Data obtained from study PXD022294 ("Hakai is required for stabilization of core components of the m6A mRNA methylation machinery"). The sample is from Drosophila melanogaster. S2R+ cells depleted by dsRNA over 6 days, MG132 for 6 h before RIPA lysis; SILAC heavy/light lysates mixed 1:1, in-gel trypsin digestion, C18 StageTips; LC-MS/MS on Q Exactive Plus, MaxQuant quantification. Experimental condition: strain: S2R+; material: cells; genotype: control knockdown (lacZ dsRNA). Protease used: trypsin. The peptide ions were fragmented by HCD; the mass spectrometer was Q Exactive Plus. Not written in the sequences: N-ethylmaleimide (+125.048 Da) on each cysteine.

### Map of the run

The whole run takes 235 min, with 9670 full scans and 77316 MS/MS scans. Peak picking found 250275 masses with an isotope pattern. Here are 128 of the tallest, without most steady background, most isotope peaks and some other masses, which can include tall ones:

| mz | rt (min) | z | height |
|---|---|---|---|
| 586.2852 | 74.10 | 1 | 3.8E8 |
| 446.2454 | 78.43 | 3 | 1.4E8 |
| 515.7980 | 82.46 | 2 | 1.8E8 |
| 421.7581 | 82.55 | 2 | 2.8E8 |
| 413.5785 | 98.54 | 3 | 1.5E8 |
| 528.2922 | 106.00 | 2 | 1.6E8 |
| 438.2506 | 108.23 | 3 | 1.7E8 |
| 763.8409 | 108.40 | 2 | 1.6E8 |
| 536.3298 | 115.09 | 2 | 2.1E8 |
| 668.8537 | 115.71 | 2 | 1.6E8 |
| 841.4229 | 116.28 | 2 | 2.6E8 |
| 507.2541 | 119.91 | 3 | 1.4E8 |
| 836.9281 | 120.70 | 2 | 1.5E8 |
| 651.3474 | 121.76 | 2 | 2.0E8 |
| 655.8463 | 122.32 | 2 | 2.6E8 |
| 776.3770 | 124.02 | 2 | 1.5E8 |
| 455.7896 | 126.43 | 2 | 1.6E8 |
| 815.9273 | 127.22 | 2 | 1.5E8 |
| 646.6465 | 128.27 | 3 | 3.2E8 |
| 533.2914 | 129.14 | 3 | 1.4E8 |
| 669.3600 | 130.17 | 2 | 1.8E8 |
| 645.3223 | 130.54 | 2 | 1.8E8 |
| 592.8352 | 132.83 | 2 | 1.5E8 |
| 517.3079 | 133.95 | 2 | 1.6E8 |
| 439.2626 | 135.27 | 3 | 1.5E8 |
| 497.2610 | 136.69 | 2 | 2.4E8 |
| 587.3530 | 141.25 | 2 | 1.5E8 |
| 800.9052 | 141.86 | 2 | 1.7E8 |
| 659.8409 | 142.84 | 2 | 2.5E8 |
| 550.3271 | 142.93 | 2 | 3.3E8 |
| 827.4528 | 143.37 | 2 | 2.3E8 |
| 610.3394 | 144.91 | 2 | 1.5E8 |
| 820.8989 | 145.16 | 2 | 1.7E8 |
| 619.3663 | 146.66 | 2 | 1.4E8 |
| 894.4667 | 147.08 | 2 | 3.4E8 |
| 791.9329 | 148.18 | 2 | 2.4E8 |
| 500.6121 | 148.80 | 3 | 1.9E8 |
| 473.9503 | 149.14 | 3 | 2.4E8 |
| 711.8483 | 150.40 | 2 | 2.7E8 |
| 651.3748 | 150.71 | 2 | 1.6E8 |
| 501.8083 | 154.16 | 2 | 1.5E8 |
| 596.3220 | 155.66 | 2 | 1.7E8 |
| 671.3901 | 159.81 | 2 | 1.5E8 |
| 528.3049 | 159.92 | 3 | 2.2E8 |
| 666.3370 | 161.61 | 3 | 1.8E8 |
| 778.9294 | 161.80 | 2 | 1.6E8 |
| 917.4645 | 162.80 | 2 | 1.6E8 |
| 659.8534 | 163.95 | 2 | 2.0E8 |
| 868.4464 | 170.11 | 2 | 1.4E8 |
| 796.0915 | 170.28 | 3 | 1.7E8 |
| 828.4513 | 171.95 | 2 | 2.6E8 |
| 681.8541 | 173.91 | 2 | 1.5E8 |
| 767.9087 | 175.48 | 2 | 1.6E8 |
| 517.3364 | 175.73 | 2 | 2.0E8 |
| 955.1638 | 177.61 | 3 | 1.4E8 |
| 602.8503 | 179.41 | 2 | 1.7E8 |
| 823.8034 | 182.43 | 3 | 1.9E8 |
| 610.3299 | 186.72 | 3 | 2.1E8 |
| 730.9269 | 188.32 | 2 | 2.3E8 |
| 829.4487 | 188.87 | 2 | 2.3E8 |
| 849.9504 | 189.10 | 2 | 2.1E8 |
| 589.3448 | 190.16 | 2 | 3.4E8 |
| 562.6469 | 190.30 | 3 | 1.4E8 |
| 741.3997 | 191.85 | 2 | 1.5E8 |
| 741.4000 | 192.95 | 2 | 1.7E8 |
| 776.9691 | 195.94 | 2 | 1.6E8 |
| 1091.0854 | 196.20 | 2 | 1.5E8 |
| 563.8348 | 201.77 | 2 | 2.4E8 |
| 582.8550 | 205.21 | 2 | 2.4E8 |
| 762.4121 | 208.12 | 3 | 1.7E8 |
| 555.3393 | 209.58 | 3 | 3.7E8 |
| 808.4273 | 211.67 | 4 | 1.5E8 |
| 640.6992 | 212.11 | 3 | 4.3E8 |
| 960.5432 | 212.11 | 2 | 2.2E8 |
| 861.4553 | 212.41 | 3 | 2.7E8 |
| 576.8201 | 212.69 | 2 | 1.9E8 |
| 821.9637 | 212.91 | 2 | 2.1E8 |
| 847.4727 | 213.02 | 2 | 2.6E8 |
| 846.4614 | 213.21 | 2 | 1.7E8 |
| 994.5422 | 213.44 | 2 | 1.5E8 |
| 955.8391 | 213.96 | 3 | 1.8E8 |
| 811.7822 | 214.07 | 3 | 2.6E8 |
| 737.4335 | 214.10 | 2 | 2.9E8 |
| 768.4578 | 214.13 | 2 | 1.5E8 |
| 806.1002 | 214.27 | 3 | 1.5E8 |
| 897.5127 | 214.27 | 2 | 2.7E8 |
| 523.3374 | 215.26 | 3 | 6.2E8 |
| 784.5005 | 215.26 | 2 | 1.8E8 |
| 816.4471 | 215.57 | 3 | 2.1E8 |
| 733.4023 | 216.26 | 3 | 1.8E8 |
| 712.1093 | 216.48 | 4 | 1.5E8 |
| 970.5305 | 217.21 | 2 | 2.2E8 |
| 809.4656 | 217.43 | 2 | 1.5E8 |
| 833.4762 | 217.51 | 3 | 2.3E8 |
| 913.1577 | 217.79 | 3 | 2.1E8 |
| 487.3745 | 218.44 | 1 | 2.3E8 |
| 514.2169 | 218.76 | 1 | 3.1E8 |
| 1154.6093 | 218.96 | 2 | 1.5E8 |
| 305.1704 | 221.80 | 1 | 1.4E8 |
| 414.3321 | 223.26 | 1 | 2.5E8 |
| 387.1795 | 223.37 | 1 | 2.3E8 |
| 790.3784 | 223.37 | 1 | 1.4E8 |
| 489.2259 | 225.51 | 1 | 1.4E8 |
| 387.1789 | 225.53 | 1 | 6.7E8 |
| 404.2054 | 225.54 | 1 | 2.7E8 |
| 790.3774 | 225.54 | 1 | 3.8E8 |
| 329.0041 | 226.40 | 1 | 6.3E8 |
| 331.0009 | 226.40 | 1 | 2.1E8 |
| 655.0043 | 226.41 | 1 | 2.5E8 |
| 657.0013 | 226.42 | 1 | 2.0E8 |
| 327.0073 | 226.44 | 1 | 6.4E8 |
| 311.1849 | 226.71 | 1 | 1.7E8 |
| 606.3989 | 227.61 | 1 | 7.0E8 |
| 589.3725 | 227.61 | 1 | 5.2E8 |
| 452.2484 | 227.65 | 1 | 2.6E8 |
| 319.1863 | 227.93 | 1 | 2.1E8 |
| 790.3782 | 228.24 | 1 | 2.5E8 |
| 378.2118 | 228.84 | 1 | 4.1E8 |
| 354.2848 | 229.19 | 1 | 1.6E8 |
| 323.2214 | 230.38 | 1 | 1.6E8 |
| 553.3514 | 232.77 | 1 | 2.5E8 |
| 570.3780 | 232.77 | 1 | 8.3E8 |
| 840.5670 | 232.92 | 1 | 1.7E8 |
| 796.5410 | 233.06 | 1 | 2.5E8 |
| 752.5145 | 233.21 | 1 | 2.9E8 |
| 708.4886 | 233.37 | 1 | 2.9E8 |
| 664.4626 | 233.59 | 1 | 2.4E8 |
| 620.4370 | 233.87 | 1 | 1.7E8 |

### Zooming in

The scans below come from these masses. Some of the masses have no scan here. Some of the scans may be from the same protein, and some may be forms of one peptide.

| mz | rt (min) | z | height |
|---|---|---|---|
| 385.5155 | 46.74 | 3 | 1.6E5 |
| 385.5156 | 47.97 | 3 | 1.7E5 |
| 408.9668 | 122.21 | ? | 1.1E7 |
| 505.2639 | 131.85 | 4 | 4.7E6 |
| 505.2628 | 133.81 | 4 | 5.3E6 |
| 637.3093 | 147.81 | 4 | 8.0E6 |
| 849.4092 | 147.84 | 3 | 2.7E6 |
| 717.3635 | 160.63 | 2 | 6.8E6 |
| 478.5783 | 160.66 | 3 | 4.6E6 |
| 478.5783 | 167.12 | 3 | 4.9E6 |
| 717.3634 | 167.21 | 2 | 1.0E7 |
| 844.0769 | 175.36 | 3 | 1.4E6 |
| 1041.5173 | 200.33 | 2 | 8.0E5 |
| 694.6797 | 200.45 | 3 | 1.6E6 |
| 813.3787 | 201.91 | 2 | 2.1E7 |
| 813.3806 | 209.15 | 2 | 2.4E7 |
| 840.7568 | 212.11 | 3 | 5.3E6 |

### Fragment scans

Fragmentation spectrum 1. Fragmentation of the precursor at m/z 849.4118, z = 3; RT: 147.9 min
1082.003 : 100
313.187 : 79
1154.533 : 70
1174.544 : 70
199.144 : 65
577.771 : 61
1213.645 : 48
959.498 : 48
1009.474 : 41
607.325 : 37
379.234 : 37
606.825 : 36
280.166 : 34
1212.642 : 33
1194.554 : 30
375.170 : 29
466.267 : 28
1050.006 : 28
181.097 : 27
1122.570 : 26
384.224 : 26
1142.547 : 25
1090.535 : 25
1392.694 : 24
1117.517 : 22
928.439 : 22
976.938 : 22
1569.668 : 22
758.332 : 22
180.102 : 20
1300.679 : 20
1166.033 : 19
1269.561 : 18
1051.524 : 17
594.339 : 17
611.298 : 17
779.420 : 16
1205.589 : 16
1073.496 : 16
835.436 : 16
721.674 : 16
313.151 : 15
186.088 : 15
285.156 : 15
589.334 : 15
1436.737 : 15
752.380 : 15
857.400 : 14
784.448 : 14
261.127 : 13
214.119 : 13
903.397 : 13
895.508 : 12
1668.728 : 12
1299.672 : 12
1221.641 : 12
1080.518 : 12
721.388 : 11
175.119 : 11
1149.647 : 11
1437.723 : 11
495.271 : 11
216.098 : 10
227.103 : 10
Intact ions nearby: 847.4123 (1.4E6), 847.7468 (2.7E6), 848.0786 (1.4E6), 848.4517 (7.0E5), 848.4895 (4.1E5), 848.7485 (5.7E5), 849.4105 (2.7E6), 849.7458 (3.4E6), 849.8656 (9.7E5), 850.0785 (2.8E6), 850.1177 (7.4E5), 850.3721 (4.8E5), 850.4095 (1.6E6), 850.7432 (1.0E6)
Rank 1: VVNAPIFHVNADDPEAVM(ox)HVCK (99%)
Protein: 2-oxoglutarate dehydrogenase, mitochondrial (Ogdh1, Q8IQQ0)
Ion assignments:
375.170,y(2)
611.298,y(4)
758.332,y(5)
857.400,y(6)
928.439,y(7)
1154.533,y(9)
577.771,y(9)++
1269.561,y(10)
1569.668,y(13)
1668.728,y(14)
903.397,y(15)++
976.938,y(16)++
1082.003,y(18)++
1117.517,y(19)++
1174.544,y(20)++
199.144,b(2)
313.187,b(3)
384.224,b(4)
1392.694,b(13)
1090.535,y(9)-CH4SO
1050.006,y(18)-CH4SO++
1073.496,y(18)-NH3++
1142.547,y(20)-CH4SO++
1166.033,y(20)-NH3++
186.088,int NA
214.119,int VN
227.103,int PE
285.156,int VNA
495.271,int PIFH
594.339,int PIFHV

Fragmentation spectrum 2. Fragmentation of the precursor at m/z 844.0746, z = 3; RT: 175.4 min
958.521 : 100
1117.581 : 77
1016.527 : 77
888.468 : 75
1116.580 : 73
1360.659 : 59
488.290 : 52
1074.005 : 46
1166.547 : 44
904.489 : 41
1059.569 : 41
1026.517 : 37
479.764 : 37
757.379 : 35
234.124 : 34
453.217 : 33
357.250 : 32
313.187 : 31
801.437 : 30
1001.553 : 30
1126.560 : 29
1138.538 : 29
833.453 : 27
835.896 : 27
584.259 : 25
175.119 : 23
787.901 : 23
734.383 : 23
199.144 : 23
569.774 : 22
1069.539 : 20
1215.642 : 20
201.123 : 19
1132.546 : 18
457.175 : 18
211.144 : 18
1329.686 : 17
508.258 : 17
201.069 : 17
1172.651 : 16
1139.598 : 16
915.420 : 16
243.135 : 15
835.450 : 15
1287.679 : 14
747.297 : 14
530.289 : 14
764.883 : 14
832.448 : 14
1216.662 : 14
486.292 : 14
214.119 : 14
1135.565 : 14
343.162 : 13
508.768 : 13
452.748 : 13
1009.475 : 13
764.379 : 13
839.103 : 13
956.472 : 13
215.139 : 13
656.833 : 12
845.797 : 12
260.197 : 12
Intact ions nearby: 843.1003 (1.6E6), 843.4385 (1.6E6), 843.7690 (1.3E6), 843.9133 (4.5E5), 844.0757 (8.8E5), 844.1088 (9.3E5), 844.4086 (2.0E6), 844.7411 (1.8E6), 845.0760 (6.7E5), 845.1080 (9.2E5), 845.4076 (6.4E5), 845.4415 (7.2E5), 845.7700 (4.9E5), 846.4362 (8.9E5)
Compared with scan 1, this peptide measures about 16.01 Da lighter. Shared peaks include that scan's b(2) and b(3). Moved by the same mass, divided by the ion's charge: that scan's y(9) to 1138.538, y(9)++ to 569.774, y(18)++ to 1074.005, y(20)++ to 1166.547.
Rank 1: VVNAPIFHVNADDPEAVMHVCK (60%) / none of these (40%)
Protein: 2-oxoglutarate dehydrogenase, mitochondrial (Ogdh1, Q8IQQ0), if the peptide is right
Ion assignments:
1138.538,y(9)
569.774,y(9)++
1074.005,y(18)++
1166.547,y(20)++
199.144,b(2)
313.187,b(3)
Apparently also in the isolation window: VDQM(ox)EQKPLLNVDISSLDEPIK/3 at m/z 843.10, with y(2) 260.197, b(3) 343.162, y(3) 357.250, y(4) 486.292, b(6) 747.297, y(7) 801.437, y(8) 888.468, y(9) 1001.553, y(10) 1116.580, y(11) 1215.642, y(12) 1329.686

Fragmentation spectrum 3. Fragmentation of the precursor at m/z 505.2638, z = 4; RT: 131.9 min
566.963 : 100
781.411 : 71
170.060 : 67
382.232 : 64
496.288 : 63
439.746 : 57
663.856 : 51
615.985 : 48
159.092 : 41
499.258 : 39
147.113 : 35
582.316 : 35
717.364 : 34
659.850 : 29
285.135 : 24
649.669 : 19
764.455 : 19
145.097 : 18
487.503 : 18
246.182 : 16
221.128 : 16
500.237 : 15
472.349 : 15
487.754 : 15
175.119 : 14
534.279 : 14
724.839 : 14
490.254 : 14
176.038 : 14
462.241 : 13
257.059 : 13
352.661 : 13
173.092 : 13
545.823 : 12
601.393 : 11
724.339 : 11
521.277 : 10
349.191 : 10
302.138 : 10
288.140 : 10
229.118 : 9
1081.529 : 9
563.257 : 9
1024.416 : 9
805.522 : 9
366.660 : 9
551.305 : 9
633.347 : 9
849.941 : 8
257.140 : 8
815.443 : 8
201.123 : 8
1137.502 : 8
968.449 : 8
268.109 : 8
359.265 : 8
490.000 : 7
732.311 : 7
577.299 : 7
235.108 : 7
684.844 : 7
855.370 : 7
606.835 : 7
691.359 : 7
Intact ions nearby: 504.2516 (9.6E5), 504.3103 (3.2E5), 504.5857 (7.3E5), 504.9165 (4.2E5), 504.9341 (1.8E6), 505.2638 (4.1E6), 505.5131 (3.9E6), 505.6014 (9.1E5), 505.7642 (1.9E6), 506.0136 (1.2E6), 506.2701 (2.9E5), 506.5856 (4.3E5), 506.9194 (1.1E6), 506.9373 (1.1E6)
Rank 1: ATFHKDCVIDLVGYRR (99%)
Protein: 2-oxoglutarate dehydrogenase, mitochondrial (Ogdh1, Q8IQQ0)
Ion assignments:
175.119,y(1)
551.305,y(4)
382.232,y(6)++
439.746,y(7)++
496.288,y(8)++
545.823,y(9)++
659.850,y(10)++
717.364,y(11)++
781.411,y(12)++
521.277,y(12)+++
849.941,y(13)++
566.963,y(13)+++
615.985,y(14)+++
462.241,y(14)++++
649.669,y(15)+++
487.503,y(15)++++
173.092,b(2)
534.279,y(4)-NH3
633.347,y(5)-NH3
145.097,a(2)
201.123,int ID-CO
229.118,int ID
257.140,int FH-CO
285.135,int FH
487.754,y(15)++++ M+1

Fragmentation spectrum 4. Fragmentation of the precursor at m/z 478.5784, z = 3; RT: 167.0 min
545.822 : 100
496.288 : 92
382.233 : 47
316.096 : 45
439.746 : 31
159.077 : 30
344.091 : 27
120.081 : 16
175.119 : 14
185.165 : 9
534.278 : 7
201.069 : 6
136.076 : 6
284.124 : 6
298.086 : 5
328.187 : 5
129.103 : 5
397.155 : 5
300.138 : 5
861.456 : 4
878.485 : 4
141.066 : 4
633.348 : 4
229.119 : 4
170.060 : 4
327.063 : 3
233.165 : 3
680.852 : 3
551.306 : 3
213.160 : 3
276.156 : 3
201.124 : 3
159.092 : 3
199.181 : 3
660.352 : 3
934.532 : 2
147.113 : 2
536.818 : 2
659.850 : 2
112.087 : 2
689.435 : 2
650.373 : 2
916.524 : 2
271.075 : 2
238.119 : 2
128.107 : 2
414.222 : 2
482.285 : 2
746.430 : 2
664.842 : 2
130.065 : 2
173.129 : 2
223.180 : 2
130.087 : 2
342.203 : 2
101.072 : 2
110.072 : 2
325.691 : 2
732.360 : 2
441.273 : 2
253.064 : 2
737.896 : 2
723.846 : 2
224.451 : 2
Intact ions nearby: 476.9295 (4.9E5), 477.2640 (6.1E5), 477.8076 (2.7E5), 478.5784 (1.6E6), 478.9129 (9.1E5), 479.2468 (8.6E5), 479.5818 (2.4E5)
Compared with scan 3, the neutral mass is about 584.31 Da lighter. The peaks in common include scan 3's y(1), y(4), y(6)++, y(7)++, y(8)++, y(9)++ and y(10)++.
Rank 1: DCVIDLVGYRR (99%)
Protein: 2-oxoglutarate dehydrogenase, mitochondrial (Ogdh1, Q8IQQ0)
Ion assignments:
175.119,y(1)
551.306,y(4)
276.156,y(4)++
650.373,y(5)
325.691,y(5)++
382.233,y(6)++
878.485,y(7)
439.746,y(7)++
496.288,y(8)++
545.822,y(9)++
659.850,y(10)++
344.091,b(2)
534.278,y(4)-NH3
633.348,y(5)-NH3
746.430,y(6)-NH3
861.456,y(7)-NH3
536.818,y(9)-H2O++
316.096,a(2)
185.165,int VI-CO
201.124,int ID-CO
213.160,int VI
229.119,int ID
328.187,int VID
342.203,int IDL
441.273,int VIDL
112.087,imm. R-NH3
136.076,imm. Y
660.352,y(10)++ M+1

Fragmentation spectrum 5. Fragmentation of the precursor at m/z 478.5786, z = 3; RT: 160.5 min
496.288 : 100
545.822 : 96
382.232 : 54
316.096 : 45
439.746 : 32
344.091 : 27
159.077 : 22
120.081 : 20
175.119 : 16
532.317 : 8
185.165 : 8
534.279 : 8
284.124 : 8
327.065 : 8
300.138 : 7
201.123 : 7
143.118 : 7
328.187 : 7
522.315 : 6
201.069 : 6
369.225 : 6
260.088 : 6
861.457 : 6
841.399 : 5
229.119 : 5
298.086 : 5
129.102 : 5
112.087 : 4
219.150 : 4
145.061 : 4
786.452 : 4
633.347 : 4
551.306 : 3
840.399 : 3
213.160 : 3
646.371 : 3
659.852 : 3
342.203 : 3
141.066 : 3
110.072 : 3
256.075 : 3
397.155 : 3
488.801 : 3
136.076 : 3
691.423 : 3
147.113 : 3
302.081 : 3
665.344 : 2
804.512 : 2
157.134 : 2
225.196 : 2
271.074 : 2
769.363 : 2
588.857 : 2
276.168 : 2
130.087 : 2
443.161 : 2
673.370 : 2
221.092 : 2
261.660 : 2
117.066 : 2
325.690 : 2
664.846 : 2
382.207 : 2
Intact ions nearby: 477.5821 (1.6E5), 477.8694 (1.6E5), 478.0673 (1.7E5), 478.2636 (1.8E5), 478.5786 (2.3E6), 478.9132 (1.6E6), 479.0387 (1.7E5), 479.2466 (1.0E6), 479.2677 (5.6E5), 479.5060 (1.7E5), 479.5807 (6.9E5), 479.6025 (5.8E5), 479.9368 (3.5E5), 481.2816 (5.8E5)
Same precursor as scan 4, but 7 min earlier. Shared peaks include that scan's y(1), y(4), y(5)++, y(6)++, y(7)++, y(8)++, y(9)++ and y(10)++.
Rank 1: DCVIDLVGYRR (99%)
Protein: 2-oxoglutarate dehydrogenase, mitochondrial (Ogdh1, Q8IQQ0)
Ion assignments:
175.119,y(1)
551.306,y(4)
325.690,y(5)++
382.232,y(6)++
439.746,y(7)++
496.288,y(8)++
545.822,y(9)++
659.852,y(10)++
344.091,b(2)
443.161,b(3)
534.279,y(4)-NH3
633.347,y(5)-NH3
861.457,y(7)-NH3
316.096,a(2)
185.165,int VI-CO
201.123,int ID-CO
213.160,int VI
221.092,int GY
229.119,int ID
328.187,int VID
342.203,int IDL
112.087,imm. R-NH3
136.076,imm. Y

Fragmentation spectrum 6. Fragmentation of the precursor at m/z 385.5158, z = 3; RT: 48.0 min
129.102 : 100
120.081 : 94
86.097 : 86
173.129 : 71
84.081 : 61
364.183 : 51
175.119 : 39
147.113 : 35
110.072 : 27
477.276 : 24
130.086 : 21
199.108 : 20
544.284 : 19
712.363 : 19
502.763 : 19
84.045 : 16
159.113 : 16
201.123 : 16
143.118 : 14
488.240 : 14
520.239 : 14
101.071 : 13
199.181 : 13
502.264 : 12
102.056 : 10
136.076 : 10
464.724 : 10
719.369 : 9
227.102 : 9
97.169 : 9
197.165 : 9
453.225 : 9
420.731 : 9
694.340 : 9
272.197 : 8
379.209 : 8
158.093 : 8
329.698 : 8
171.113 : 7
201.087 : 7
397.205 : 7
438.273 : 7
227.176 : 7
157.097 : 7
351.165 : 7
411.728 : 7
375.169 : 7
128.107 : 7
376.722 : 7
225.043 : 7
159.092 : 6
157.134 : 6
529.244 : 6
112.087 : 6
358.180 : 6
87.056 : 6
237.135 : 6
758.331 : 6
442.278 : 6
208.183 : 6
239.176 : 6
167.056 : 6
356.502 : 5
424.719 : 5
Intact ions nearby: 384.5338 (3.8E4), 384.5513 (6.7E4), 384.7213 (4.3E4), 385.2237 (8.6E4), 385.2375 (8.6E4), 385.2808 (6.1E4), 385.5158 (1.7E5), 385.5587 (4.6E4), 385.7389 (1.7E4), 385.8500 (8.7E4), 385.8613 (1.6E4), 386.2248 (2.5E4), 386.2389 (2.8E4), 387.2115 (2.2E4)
Rank 1: PEAVM(ox)HVCK (65%) / none of these (35%)
Protein: 2-oxoglutarate dehydrogenase, mitochondrial (Ogdh1, Q8IQQ0), if the peptide is right
Ion assignments:
147.113,y(1)
375.169,y(2)
758.331,y(5)
464.724,y(7)++
529.244,y(8)++
227.102,b(2)
397.205,b(4)
129.102,y(1)-H2O
130.086,y(1)-NH3
520.239,y(8)-H2O++
199.108,a(2)
364.183,p-CH4SO+++
84.045,imm. E-H2O
84.081,imm. K-NH3
102.056,imm. E
110.072,imm. H

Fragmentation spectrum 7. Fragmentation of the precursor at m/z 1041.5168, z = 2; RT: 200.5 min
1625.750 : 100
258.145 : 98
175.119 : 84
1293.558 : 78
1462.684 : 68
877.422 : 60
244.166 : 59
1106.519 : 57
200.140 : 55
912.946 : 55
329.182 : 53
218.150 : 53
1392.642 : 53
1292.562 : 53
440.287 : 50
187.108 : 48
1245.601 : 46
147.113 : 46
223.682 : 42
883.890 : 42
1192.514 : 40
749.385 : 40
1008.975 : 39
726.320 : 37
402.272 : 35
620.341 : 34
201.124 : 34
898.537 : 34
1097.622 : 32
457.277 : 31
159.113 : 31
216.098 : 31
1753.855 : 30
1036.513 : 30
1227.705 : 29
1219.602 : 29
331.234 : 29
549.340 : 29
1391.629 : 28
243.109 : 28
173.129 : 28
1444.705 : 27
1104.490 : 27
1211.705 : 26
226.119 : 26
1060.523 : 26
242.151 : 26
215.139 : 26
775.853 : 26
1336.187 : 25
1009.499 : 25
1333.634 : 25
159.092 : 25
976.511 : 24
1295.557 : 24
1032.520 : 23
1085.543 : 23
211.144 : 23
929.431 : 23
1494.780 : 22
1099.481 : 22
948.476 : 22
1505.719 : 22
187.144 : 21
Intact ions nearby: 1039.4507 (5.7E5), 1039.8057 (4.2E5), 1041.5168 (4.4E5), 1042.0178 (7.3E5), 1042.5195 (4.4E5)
Rank 1: SVAAKYENICEEAFALAK (99%)
Protein: 2-oxoglutarate dehydrogenase, mitochondrial (Ogdh1, Q8IQQ0)
Ion assignments:
147.113,y(1)
218.150,y(2)
331.234,y(3)
402.272,y(4)
549.340,y(5)
1106.519,y(9)
1219.602,y(10)
1462.684,y(12)
1625.750,y(13)
1753.855,y(14)
877.422,y(14)++
912.946,y(15)++
187.108,b(2)
258.145,b(3)
329.182,b(4)
457.277,b(5)
620.341,b(6)
749.385,b(7)
976.511,b(9)
200.140,y(2)-H2O
201.124,y(2)-NH3
159.113,a(2)
242.151,int VAA

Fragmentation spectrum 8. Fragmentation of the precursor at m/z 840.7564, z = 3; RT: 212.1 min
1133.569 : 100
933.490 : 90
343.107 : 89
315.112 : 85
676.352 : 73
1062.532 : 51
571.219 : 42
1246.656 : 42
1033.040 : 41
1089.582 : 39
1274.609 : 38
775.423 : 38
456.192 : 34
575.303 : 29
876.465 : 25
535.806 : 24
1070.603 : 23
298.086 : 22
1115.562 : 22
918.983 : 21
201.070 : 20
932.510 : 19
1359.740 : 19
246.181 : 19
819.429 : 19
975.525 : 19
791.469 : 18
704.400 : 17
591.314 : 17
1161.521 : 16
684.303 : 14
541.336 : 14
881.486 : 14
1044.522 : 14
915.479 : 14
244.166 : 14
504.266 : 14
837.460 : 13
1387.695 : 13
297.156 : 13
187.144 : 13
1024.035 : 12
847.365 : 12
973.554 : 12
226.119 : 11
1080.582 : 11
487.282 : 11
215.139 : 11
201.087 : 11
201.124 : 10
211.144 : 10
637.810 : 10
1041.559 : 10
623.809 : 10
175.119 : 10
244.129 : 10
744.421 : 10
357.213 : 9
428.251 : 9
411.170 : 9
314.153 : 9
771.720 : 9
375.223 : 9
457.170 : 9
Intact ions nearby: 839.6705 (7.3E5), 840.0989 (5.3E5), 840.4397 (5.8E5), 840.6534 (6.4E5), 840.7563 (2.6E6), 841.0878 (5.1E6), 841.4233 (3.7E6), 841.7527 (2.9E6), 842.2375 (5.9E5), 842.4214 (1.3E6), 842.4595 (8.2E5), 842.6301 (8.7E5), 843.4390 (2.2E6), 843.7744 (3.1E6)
Rank 1: NCLDLYADKLIAEGTVTAEEVK (99%)
Protein: 2-oxoglutarate dehydrogenase, mitochondrial (Ogdh1, Q8IQQ0)
Ion assignments:
246.181,y(2)
375.223,y(3)
504.266,y(4)
575.303,y(5)
676.352,y(6)
775.423,y(7)
876.465,y(8)
933.490,y(9)
1062.532,y(10)
1133.569,y(11)
1246.656,y(12)
1359.740,y(13)
744.421,y(14)++
837.460,y(16)++
918.983,y(17)++
975.525,y(18)++
1033.040,y(19)++
1089.582,y(20)++
343.107,b(2)
456.192,b(3)
571.219,b(4)
684.303,b(5)
847.365,b(6)
1161.521,b(9)
1274.609,b(10)
637.810,b(10)++
1387.695,b(11)
357.213,y(3)-H2O
915.479,y(9)-H2O
1044.522,y(10)-H2O
1115.562,y(11)-H2O
1024.035,y(19)-H2O++
1080.582,y(20)-H2O++
315.112,a(2)
201.087,int AE
201.124,int TV
244.129,int DK
428.251,int ADKL

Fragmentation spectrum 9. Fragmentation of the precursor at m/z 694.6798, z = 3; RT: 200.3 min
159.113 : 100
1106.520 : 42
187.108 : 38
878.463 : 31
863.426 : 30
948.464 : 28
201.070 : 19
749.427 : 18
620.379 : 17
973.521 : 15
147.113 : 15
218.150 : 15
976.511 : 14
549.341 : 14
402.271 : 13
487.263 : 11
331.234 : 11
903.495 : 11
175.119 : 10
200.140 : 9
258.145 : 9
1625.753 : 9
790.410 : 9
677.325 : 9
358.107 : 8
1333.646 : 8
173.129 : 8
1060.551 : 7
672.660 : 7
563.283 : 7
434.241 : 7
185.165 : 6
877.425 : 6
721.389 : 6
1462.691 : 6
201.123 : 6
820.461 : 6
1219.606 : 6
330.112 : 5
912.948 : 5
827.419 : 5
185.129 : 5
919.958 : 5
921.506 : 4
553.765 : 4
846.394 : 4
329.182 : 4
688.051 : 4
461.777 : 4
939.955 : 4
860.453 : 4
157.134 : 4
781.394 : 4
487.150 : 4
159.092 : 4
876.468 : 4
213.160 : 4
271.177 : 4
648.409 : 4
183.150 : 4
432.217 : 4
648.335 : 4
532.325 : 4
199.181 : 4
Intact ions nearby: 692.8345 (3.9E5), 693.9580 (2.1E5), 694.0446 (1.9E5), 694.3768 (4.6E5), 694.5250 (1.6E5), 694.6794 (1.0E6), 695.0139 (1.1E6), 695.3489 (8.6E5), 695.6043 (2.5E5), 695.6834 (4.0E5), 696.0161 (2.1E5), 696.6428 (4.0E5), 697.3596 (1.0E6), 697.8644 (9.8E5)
Same neutral mass as scan 7, in a different charge state and at about the same time. Recurring here: that scan's y(4), y(5), y(9), y(10), y(12), y(13), y(14)++ and y(15)++.
Rank 1: SVAAKYENICEEAFALAK (99%)
Protein: 2-oxoglutarate dehydrogenase, mitochondrial (Ogdh1, Q8IQQ0)
Ion assignments:
147.113,y(1)
218.150,y(2)
331.234,y(3)
402.271,y(4)
549.341,y(5)
620.379,y(6)
749.427,y(7)
878.463,y(8)
1106.520,y(9)
553.765,y(9)++
1219.606,y(10)
1333.646,y(11)
1462.691,y(12)
1625.753,y(13)
877.425,y(14)++
912.948,y(15)++
948.464,y(16)++
187.108,b(2)
258.145,b(3)
329.182,b(4)
863.426,b(8)
432.217,b(8)++
976.511,b(9)
200.140,y(2)-H2O
201.123,y(2)-NH3
860.453,y(8)-H2O
939.955,y(16)-NH3++
846.394,b(8)-NH3
159.113,a(2)
157.134,int AL-CO
185.129,int AL
271.177,int AAK
330.112,int CE-CO
358.107,int CE
434.241,int AAKY
487.150,int CEE

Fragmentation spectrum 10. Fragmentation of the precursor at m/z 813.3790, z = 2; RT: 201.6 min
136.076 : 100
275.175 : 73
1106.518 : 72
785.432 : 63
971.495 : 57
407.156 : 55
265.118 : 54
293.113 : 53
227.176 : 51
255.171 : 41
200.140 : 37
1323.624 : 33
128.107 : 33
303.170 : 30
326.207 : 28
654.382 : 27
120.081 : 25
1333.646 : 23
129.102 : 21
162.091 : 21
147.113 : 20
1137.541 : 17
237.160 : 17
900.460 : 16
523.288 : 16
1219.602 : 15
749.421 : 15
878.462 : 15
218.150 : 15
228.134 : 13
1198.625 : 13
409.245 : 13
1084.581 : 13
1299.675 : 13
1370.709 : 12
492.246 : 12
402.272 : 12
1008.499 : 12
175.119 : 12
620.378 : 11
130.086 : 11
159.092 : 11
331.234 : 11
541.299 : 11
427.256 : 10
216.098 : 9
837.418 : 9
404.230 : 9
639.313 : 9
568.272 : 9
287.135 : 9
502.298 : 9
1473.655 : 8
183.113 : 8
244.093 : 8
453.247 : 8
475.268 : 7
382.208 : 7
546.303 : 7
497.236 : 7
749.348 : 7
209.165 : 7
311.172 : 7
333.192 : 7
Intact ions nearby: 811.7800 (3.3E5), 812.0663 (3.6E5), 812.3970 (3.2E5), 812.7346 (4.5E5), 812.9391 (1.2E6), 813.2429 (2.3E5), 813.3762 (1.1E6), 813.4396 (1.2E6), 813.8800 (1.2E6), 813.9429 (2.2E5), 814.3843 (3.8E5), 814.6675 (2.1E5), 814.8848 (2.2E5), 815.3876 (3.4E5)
Against scan 9, this peptide measures about 456.27 Da lighter. The peaks in common include scan 9's y(3), y(4), y(6), y(7), y(8), y(9), y(10) and y(11). Shifted by that mass: scan 9's b(8) to 407.156 (b(3) here).
Rank 1: YENICEEAFALAK (99%)
Protein: 2-oxoglutarate dehydrogenase, mitochondrial (Ogdh1, Q8IQQ0)
Ion assignments:
147.113,y(1)
218.150,y(2)
331.234,y(3)
402.272,y(4)
620.378,y(6)
749.421,y(7)
878.462,y(8)
1106.518,y(9)
1219.602,y(10)
1333.646,y(11)
293.113,b(2)
407.156,b(3)
129.102,y(1)-H2O
130.086,y(1)-NH3
200.140,y(2)-H2O
265.118,a(2)
120.081,imm. F
136.076,imm. Y

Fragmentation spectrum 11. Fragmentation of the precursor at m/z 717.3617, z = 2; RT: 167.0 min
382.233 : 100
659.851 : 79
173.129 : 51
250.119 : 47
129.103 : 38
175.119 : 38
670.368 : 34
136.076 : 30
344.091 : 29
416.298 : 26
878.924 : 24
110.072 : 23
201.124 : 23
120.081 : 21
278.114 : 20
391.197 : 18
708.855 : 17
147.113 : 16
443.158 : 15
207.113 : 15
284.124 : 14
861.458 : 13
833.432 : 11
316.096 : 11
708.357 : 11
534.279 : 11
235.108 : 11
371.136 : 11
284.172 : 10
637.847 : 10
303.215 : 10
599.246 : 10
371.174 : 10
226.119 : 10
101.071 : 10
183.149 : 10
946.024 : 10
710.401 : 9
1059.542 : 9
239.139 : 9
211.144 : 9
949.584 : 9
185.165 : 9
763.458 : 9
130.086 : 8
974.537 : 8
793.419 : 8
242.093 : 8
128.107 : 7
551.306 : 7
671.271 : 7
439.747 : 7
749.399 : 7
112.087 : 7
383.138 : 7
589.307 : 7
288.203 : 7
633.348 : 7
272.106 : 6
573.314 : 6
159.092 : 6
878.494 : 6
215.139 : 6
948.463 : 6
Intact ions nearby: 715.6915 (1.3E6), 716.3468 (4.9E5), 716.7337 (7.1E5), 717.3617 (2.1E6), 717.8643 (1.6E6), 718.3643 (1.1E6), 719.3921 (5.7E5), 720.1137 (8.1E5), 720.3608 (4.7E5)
Same neutral mass as scan 4, in a different charge state and at about the same time. The peaks in common include scan 4's b(2), y(1), y(4), y(6)++, y(7)++ and y(10)++.
Rank 1: DCVIDLVGYRR (99%)
Protein: 2-oxoglutarate dehydrogenase, mitochondrial (Ogdh1, Q8IQQ0)
Ion assignments:
175.119,y(1)
551.306,y(4)
763.458,y(6)
382.233,y(6)++
439.747,y(7)++
659.851,y(10)++
344.091,b(2)
443.158,b(3)
671.271,b(5)
534.279,y(4)-NH3
633.348,y(5)-NH3
861.458,y(7)-NH3
974.537,y(8)-NH3
316.096,a(2)
708.357,p-H2O++
708.855,p-NH3++
112.087,imm. R-NH3
136.076,imm. Y

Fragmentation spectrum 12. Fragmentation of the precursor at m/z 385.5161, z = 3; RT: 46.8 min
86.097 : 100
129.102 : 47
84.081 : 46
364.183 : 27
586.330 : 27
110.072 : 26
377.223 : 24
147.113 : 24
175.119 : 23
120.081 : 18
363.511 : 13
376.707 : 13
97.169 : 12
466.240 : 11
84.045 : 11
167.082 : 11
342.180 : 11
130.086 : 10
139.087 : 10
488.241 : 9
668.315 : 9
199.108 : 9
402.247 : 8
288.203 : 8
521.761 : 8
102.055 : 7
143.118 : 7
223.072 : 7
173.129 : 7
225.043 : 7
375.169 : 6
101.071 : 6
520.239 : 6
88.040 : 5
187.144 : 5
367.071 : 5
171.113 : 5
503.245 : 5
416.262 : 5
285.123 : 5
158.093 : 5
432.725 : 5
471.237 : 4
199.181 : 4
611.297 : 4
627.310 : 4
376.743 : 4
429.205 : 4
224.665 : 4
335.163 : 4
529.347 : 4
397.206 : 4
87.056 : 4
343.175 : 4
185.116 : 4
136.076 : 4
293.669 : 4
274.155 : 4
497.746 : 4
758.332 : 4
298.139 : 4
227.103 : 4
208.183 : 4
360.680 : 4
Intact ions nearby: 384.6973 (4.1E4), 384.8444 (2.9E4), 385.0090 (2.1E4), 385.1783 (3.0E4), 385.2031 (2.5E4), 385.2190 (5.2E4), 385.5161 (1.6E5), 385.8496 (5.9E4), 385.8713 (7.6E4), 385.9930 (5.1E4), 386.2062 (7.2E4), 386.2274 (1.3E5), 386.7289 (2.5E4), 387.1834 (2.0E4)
Relative to scan 1, the neutral mass is about 1391.69 Da lighter. Shared peaks include scan 1's y(2), y(4) and y(5).
Rank 1: PEAVM(ox)HVCK (85%) / none of these (15%)
Protein: 2-oxoglutarate dehydrogenase, mitochondrial (Ogdh1, Q8IQQ0)
Ion assignments:
147.113,y(1)
375.169,y(2)
611.297,y(4)
758.332,y(5)
429.205,y(6)++
227.103,b(2)
298.139,b(3)
397.206,b(4)
129.102,y(1)-H2O
130.086,y(1)-NH3
520.239,y(8)-H2O++
199.108,a(2)
364.183,p-CH4SO+++
84.045,imm. E-H2O
84.081,imm. K-NH3
102.055,imm. E
110.072,imm. H

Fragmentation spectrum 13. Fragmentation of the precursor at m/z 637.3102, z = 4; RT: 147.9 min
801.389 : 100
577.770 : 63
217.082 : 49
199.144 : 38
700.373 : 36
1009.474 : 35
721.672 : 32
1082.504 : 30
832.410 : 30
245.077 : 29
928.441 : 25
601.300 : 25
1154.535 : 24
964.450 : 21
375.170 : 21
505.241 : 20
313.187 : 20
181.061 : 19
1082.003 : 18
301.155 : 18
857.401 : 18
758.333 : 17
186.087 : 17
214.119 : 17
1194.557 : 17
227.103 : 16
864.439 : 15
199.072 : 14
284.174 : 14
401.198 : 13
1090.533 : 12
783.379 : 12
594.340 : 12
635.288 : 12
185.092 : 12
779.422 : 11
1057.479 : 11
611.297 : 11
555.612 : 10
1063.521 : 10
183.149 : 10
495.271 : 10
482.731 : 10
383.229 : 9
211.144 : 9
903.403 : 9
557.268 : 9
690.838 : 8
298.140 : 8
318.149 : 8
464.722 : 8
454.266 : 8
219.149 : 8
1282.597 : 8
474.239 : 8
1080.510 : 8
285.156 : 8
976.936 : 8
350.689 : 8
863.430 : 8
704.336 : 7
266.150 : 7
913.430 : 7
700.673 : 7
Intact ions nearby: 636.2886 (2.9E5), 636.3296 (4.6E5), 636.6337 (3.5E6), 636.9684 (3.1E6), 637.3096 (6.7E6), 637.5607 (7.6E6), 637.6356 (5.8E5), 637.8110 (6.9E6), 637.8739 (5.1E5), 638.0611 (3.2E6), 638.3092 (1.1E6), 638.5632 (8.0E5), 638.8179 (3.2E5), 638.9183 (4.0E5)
Same neutral mass as scan 1, in a different charge state and at about the same time. The peaks in common include that scan's y(5), y(6), y(7), y(9), y(9)++, y(15)++, y(16)++ and y(18)++.
Rank 1: VVNAPIFHVNADDPEAVM(ox)HVCK (99%)
Protein: 2-oxoglutarate dehydrogenase, mitochondrial (Ogdh1, Q8IQQ0)
Ion assignments:
375.170,y(2)
474.239,y(3)
611.297,y(4)
758.333,y(5)
857.401,y(6)
928.441,y(7)
464.722,y(7)++
1057.479,y(8)
1154.535,y(9)
577.770,y(9)++
635.288,y(10)++
903.403,y(15)++
976.936,y(16)++
1082.003,y(18)++
721.672,y(18)+++
199.144,b(2)
313.187,b(3)
864.439,y(7)-CH4SO
1090.533,y(9)-CH4SO
801.389,b(15)-NH3++
183.149,int PI-CO
186.087,int NA
211.144,int PI
214.119,int VN
227.103,int PE
285.156,int VNA
298.140,int PEA
318.149,int AVM(ox)
495.271,int PIFH
594.340,int PIFHV
1082.504,y(18)++ M+1

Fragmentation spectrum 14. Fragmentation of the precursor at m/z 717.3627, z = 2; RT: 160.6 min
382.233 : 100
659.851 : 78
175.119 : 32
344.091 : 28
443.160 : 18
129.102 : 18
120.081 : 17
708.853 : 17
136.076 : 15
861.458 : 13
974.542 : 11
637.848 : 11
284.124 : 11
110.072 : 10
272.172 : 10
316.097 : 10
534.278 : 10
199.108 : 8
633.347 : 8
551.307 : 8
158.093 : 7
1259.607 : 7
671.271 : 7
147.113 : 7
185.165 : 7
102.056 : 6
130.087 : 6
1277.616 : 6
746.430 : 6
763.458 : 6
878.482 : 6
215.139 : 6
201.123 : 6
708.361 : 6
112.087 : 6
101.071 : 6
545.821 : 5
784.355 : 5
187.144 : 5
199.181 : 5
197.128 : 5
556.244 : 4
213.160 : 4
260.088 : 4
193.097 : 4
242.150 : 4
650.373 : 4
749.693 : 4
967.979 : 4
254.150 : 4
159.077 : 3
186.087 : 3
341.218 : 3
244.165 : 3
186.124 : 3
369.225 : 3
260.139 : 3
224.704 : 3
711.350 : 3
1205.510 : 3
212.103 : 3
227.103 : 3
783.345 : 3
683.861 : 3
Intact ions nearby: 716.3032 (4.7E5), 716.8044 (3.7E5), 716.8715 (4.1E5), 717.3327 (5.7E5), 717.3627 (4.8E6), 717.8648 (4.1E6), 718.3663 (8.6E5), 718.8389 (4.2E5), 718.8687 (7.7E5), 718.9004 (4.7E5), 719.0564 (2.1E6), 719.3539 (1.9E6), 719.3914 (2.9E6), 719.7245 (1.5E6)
Same precursor as scan 11, but 6 min earlier. Shared peaks include that scan's b(2), b(3), b(5), y(1), y(4), y(6), y(6)++ and y(10)++.
Rank 1: DCVIDLVGYRR (99%)
Protein: 2-oxoglutarate dehydrogenase, mitochondrial (Ogdh1, Q8IQQ0)
Ion assignments:
175.119,y(1)
551.307,y(4)
650.373,y(5)
763.458,y(6)
382.233,y(6)++
878.482,y(7)
545.821,y(9)++
659.851,y(10)++
344.091,b(2)
443.160,b(3)
556.244,b(4)
671.271,b(5)
784.355,b(6)
1259.607,b(10)
158.093,y(1)-NH3
534.278,y(4)-NH3
633.347,y(5)-NH3
746.430,y(6)-NH3
861.458,y(7)-NH3
974.542,y(8)-NH3
316.097,a(2)
708.361,p-H2O++
708.853,p-NH3++
185.165,int VI-CO
213.160,int VI
112.087,imm. R-NH3
136.076,imm. Y

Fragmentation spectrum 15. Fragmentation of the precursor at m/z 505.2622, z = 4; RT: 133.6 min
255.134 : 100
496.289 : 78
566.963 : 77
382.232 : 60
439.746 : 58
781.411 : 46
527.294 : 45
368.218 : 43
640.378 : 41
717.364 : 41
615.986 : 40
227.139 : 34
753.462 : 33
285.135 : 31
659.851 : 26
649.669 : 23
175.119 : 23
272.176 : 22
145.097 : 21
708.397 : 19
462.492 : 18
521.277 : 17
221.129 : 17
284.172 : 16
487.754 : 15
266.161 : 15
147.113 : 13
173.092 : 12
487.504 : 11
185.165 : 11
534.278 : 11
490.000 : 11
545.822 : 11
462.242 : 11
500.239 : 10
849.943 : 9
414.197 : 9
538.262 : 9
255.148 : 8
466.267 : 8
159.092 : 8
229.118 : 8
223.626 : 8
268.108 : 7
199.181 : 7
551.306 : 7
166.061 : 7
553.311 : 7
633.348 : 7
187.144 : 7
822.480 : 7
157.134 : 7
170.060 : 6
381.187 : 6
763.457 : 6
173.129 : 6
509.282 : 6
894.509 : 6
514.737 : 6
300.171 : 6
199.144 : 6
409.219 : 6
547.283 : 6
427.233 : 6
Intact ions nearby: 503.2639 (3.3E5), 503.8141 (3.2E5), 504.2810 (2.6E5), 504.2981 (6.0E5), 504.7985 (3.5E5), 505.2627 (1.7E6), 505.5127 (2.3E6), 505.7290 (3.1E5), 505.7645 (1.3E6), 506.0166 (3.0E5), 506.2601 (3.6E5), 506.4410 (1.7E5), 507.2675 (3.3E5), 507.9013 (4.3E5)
The same precursor as scan 3, but 2 min later. Recurring here: scan 3's y(12)++, y(12)+++, y(13)++, y(13)+++, y(14)+++, y(14)++++, y(15)+++ and y(15)++++.
Rank 1: ATFHKDCVIDLVGYRR (99%)
Protein: 2-oxoglutarate dehydrogenase, mitochondrial (Ogdh1, Q8IQQ0)
Ion assignments:
175.119,y(1)
551.306,y(4)
763.457,y(6)
382.232,y(6)++
439.746,y(7)++
496.289,y(8)++
545.822,y(9)++
659.851,y(10)++
717.364,y(11)++
781.411,y(12)++
521.277,y(12)+++
849.943,y(13)++
566.963,y(13)+++
615.986,y(14)+++
462.242,y(14)++++
649.669,y(15)+++
487.504,y(15)++++
173.092,b(2)
534.278,y(4)-NH3
633.348,y(5)-NH3
145.097,a(2)
229.118,int ID
266.161,int HK
285.135,int FH
381.187,int HKD
462.492,y(14)++++ M+1
487.754,y(15)++++ M+1

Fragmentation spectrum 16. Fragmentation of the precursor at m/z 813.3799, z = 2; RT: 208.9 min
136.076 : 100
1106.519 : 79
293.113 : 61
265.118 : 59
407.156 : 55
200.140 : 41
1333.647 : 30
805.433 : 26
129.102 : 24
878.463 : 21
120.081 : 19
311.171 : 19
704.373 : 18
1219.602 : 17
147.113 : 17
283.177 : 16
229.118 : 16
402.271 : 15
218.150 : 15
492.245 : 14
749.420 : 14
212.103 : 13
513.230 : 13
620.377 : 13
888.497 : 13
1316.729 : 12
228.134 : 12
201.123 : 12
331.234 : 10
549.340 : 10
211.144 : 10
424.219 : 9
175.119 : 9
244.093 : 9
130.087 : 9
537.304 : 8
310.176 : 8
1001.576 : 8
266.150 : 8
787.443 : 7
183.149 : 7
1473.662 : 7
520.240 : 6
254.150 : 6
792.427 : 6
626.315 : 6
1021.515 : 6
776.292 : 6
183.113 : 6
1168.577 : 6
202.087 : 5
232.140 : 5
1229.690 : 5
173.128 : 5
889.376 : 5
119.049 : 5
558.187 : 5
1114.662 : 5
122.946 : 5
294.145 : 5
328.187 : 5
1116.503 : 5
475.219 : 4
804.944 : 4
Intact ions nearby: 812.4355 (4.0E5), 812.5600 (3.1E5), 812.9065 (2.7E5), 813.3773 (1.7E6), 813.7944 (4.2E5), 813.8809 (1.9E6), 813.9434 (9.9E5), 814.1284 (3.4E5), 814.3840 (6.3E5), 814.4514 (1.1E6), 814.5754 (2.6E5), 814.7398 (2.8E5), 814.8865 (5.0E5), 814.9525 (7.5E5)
Same precursor as scan 10, but 7 min later. The peaks in common include that scan's y(3), y(4), y(6), y(7), y(8), y(9), y(10) and y(11).
Rank 1: YENICEEAFALAK (99%)
Protein: 2-oxoglutarate dehydrogenase, mitochondrial (Ogdh1, Q8IQQ0)
Ion assignments:
147.113,y(1)
218.150,y(2)
331.234,y(3)
402.271,y(4)
549.340,y(5)
620.377,y(6)
749.420,y(7)
878.463,y(8)
1106.519,y(9)
1219.602,y(10)
1333.647,y(11)
293.113,b(2)
407.156,b(3)
520.240,b(4)
129.102,y(1)-H2O
130.087,y(1)-NH3
200.140,y(2)-H2O
201.123,y(2)-NH3
265.118,a(2)
492.245,a(4)
228.134,int NI
244.093,int EN
558.187,int CEEA
120.081,imm. F
136.076,imm. Y

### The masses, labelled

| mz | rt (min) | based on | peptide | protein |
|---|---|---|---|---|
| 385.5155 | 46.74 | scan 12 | PEAVM(ox)HVCK | Ogdh1 |
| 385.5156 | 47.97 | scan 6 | PEAVM(ox)HVCK (uncertain) | Ogdh1, if the peptide is right |
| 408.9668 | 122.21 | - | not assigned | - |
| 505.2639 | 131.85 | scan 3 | ATFHKDCVIDLVGYRR | Ogdh1 |
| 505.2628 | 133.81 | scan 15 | ATFHKDCVIDLVGYRR | Ogdh1 |
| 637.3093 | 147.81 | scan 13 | VVNAPIFHVNADDPEAVM(ox)HVCK | Ogdh1 |
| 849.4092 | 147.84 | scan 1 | VVNAPIFHVNADDPEAVM(ox)HVCK | Ogdh1 |
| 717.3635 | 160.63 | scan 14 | DCVIDLVGYRR | Ogdh1 |
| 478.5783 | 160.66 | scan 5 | DCVIDLVGYRR | Ogdh1 |
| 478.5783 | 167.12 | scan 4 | DCVIDLVGYRR | Ogdh1 |
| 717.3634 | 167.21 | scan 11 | DCVIDLVGYRR | Ogdh1 |
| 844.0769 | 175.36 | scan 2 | VVNAPIFHVNADDPEAVMHVCK (uncertain) | Ogdh1, if the peptide is right |
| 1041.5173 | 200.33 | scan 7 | SVAAKYENICEEAFALAK | Ogdh1 |
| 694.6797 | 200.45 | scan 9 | SVAAKYENICEEAFALAK | Ogdh1 |
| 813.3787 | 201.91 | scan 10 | YENICEEAFALAK | Ogdh1 |
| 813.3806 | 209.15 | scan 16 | YENICEEAFALAK | Ogdh1 |
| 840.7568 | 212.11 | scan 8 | NCLDLYADKLIAEGTVTAEEVK | Ogdh1 |

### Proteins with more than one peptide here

- Scans 1, 3, 4, 5, 7, 8, 9, 10, 11, 12, 13, 14, 15 and 16: 7 peptides of 2-oxoglutarate dehydrogenase, mitochondrial (Ogdh1, Q8IQQ0). These scans cover residues 470-491, 498-513 and 538-577 of its 1017 residues. Scans 2 and 6 may belong here too.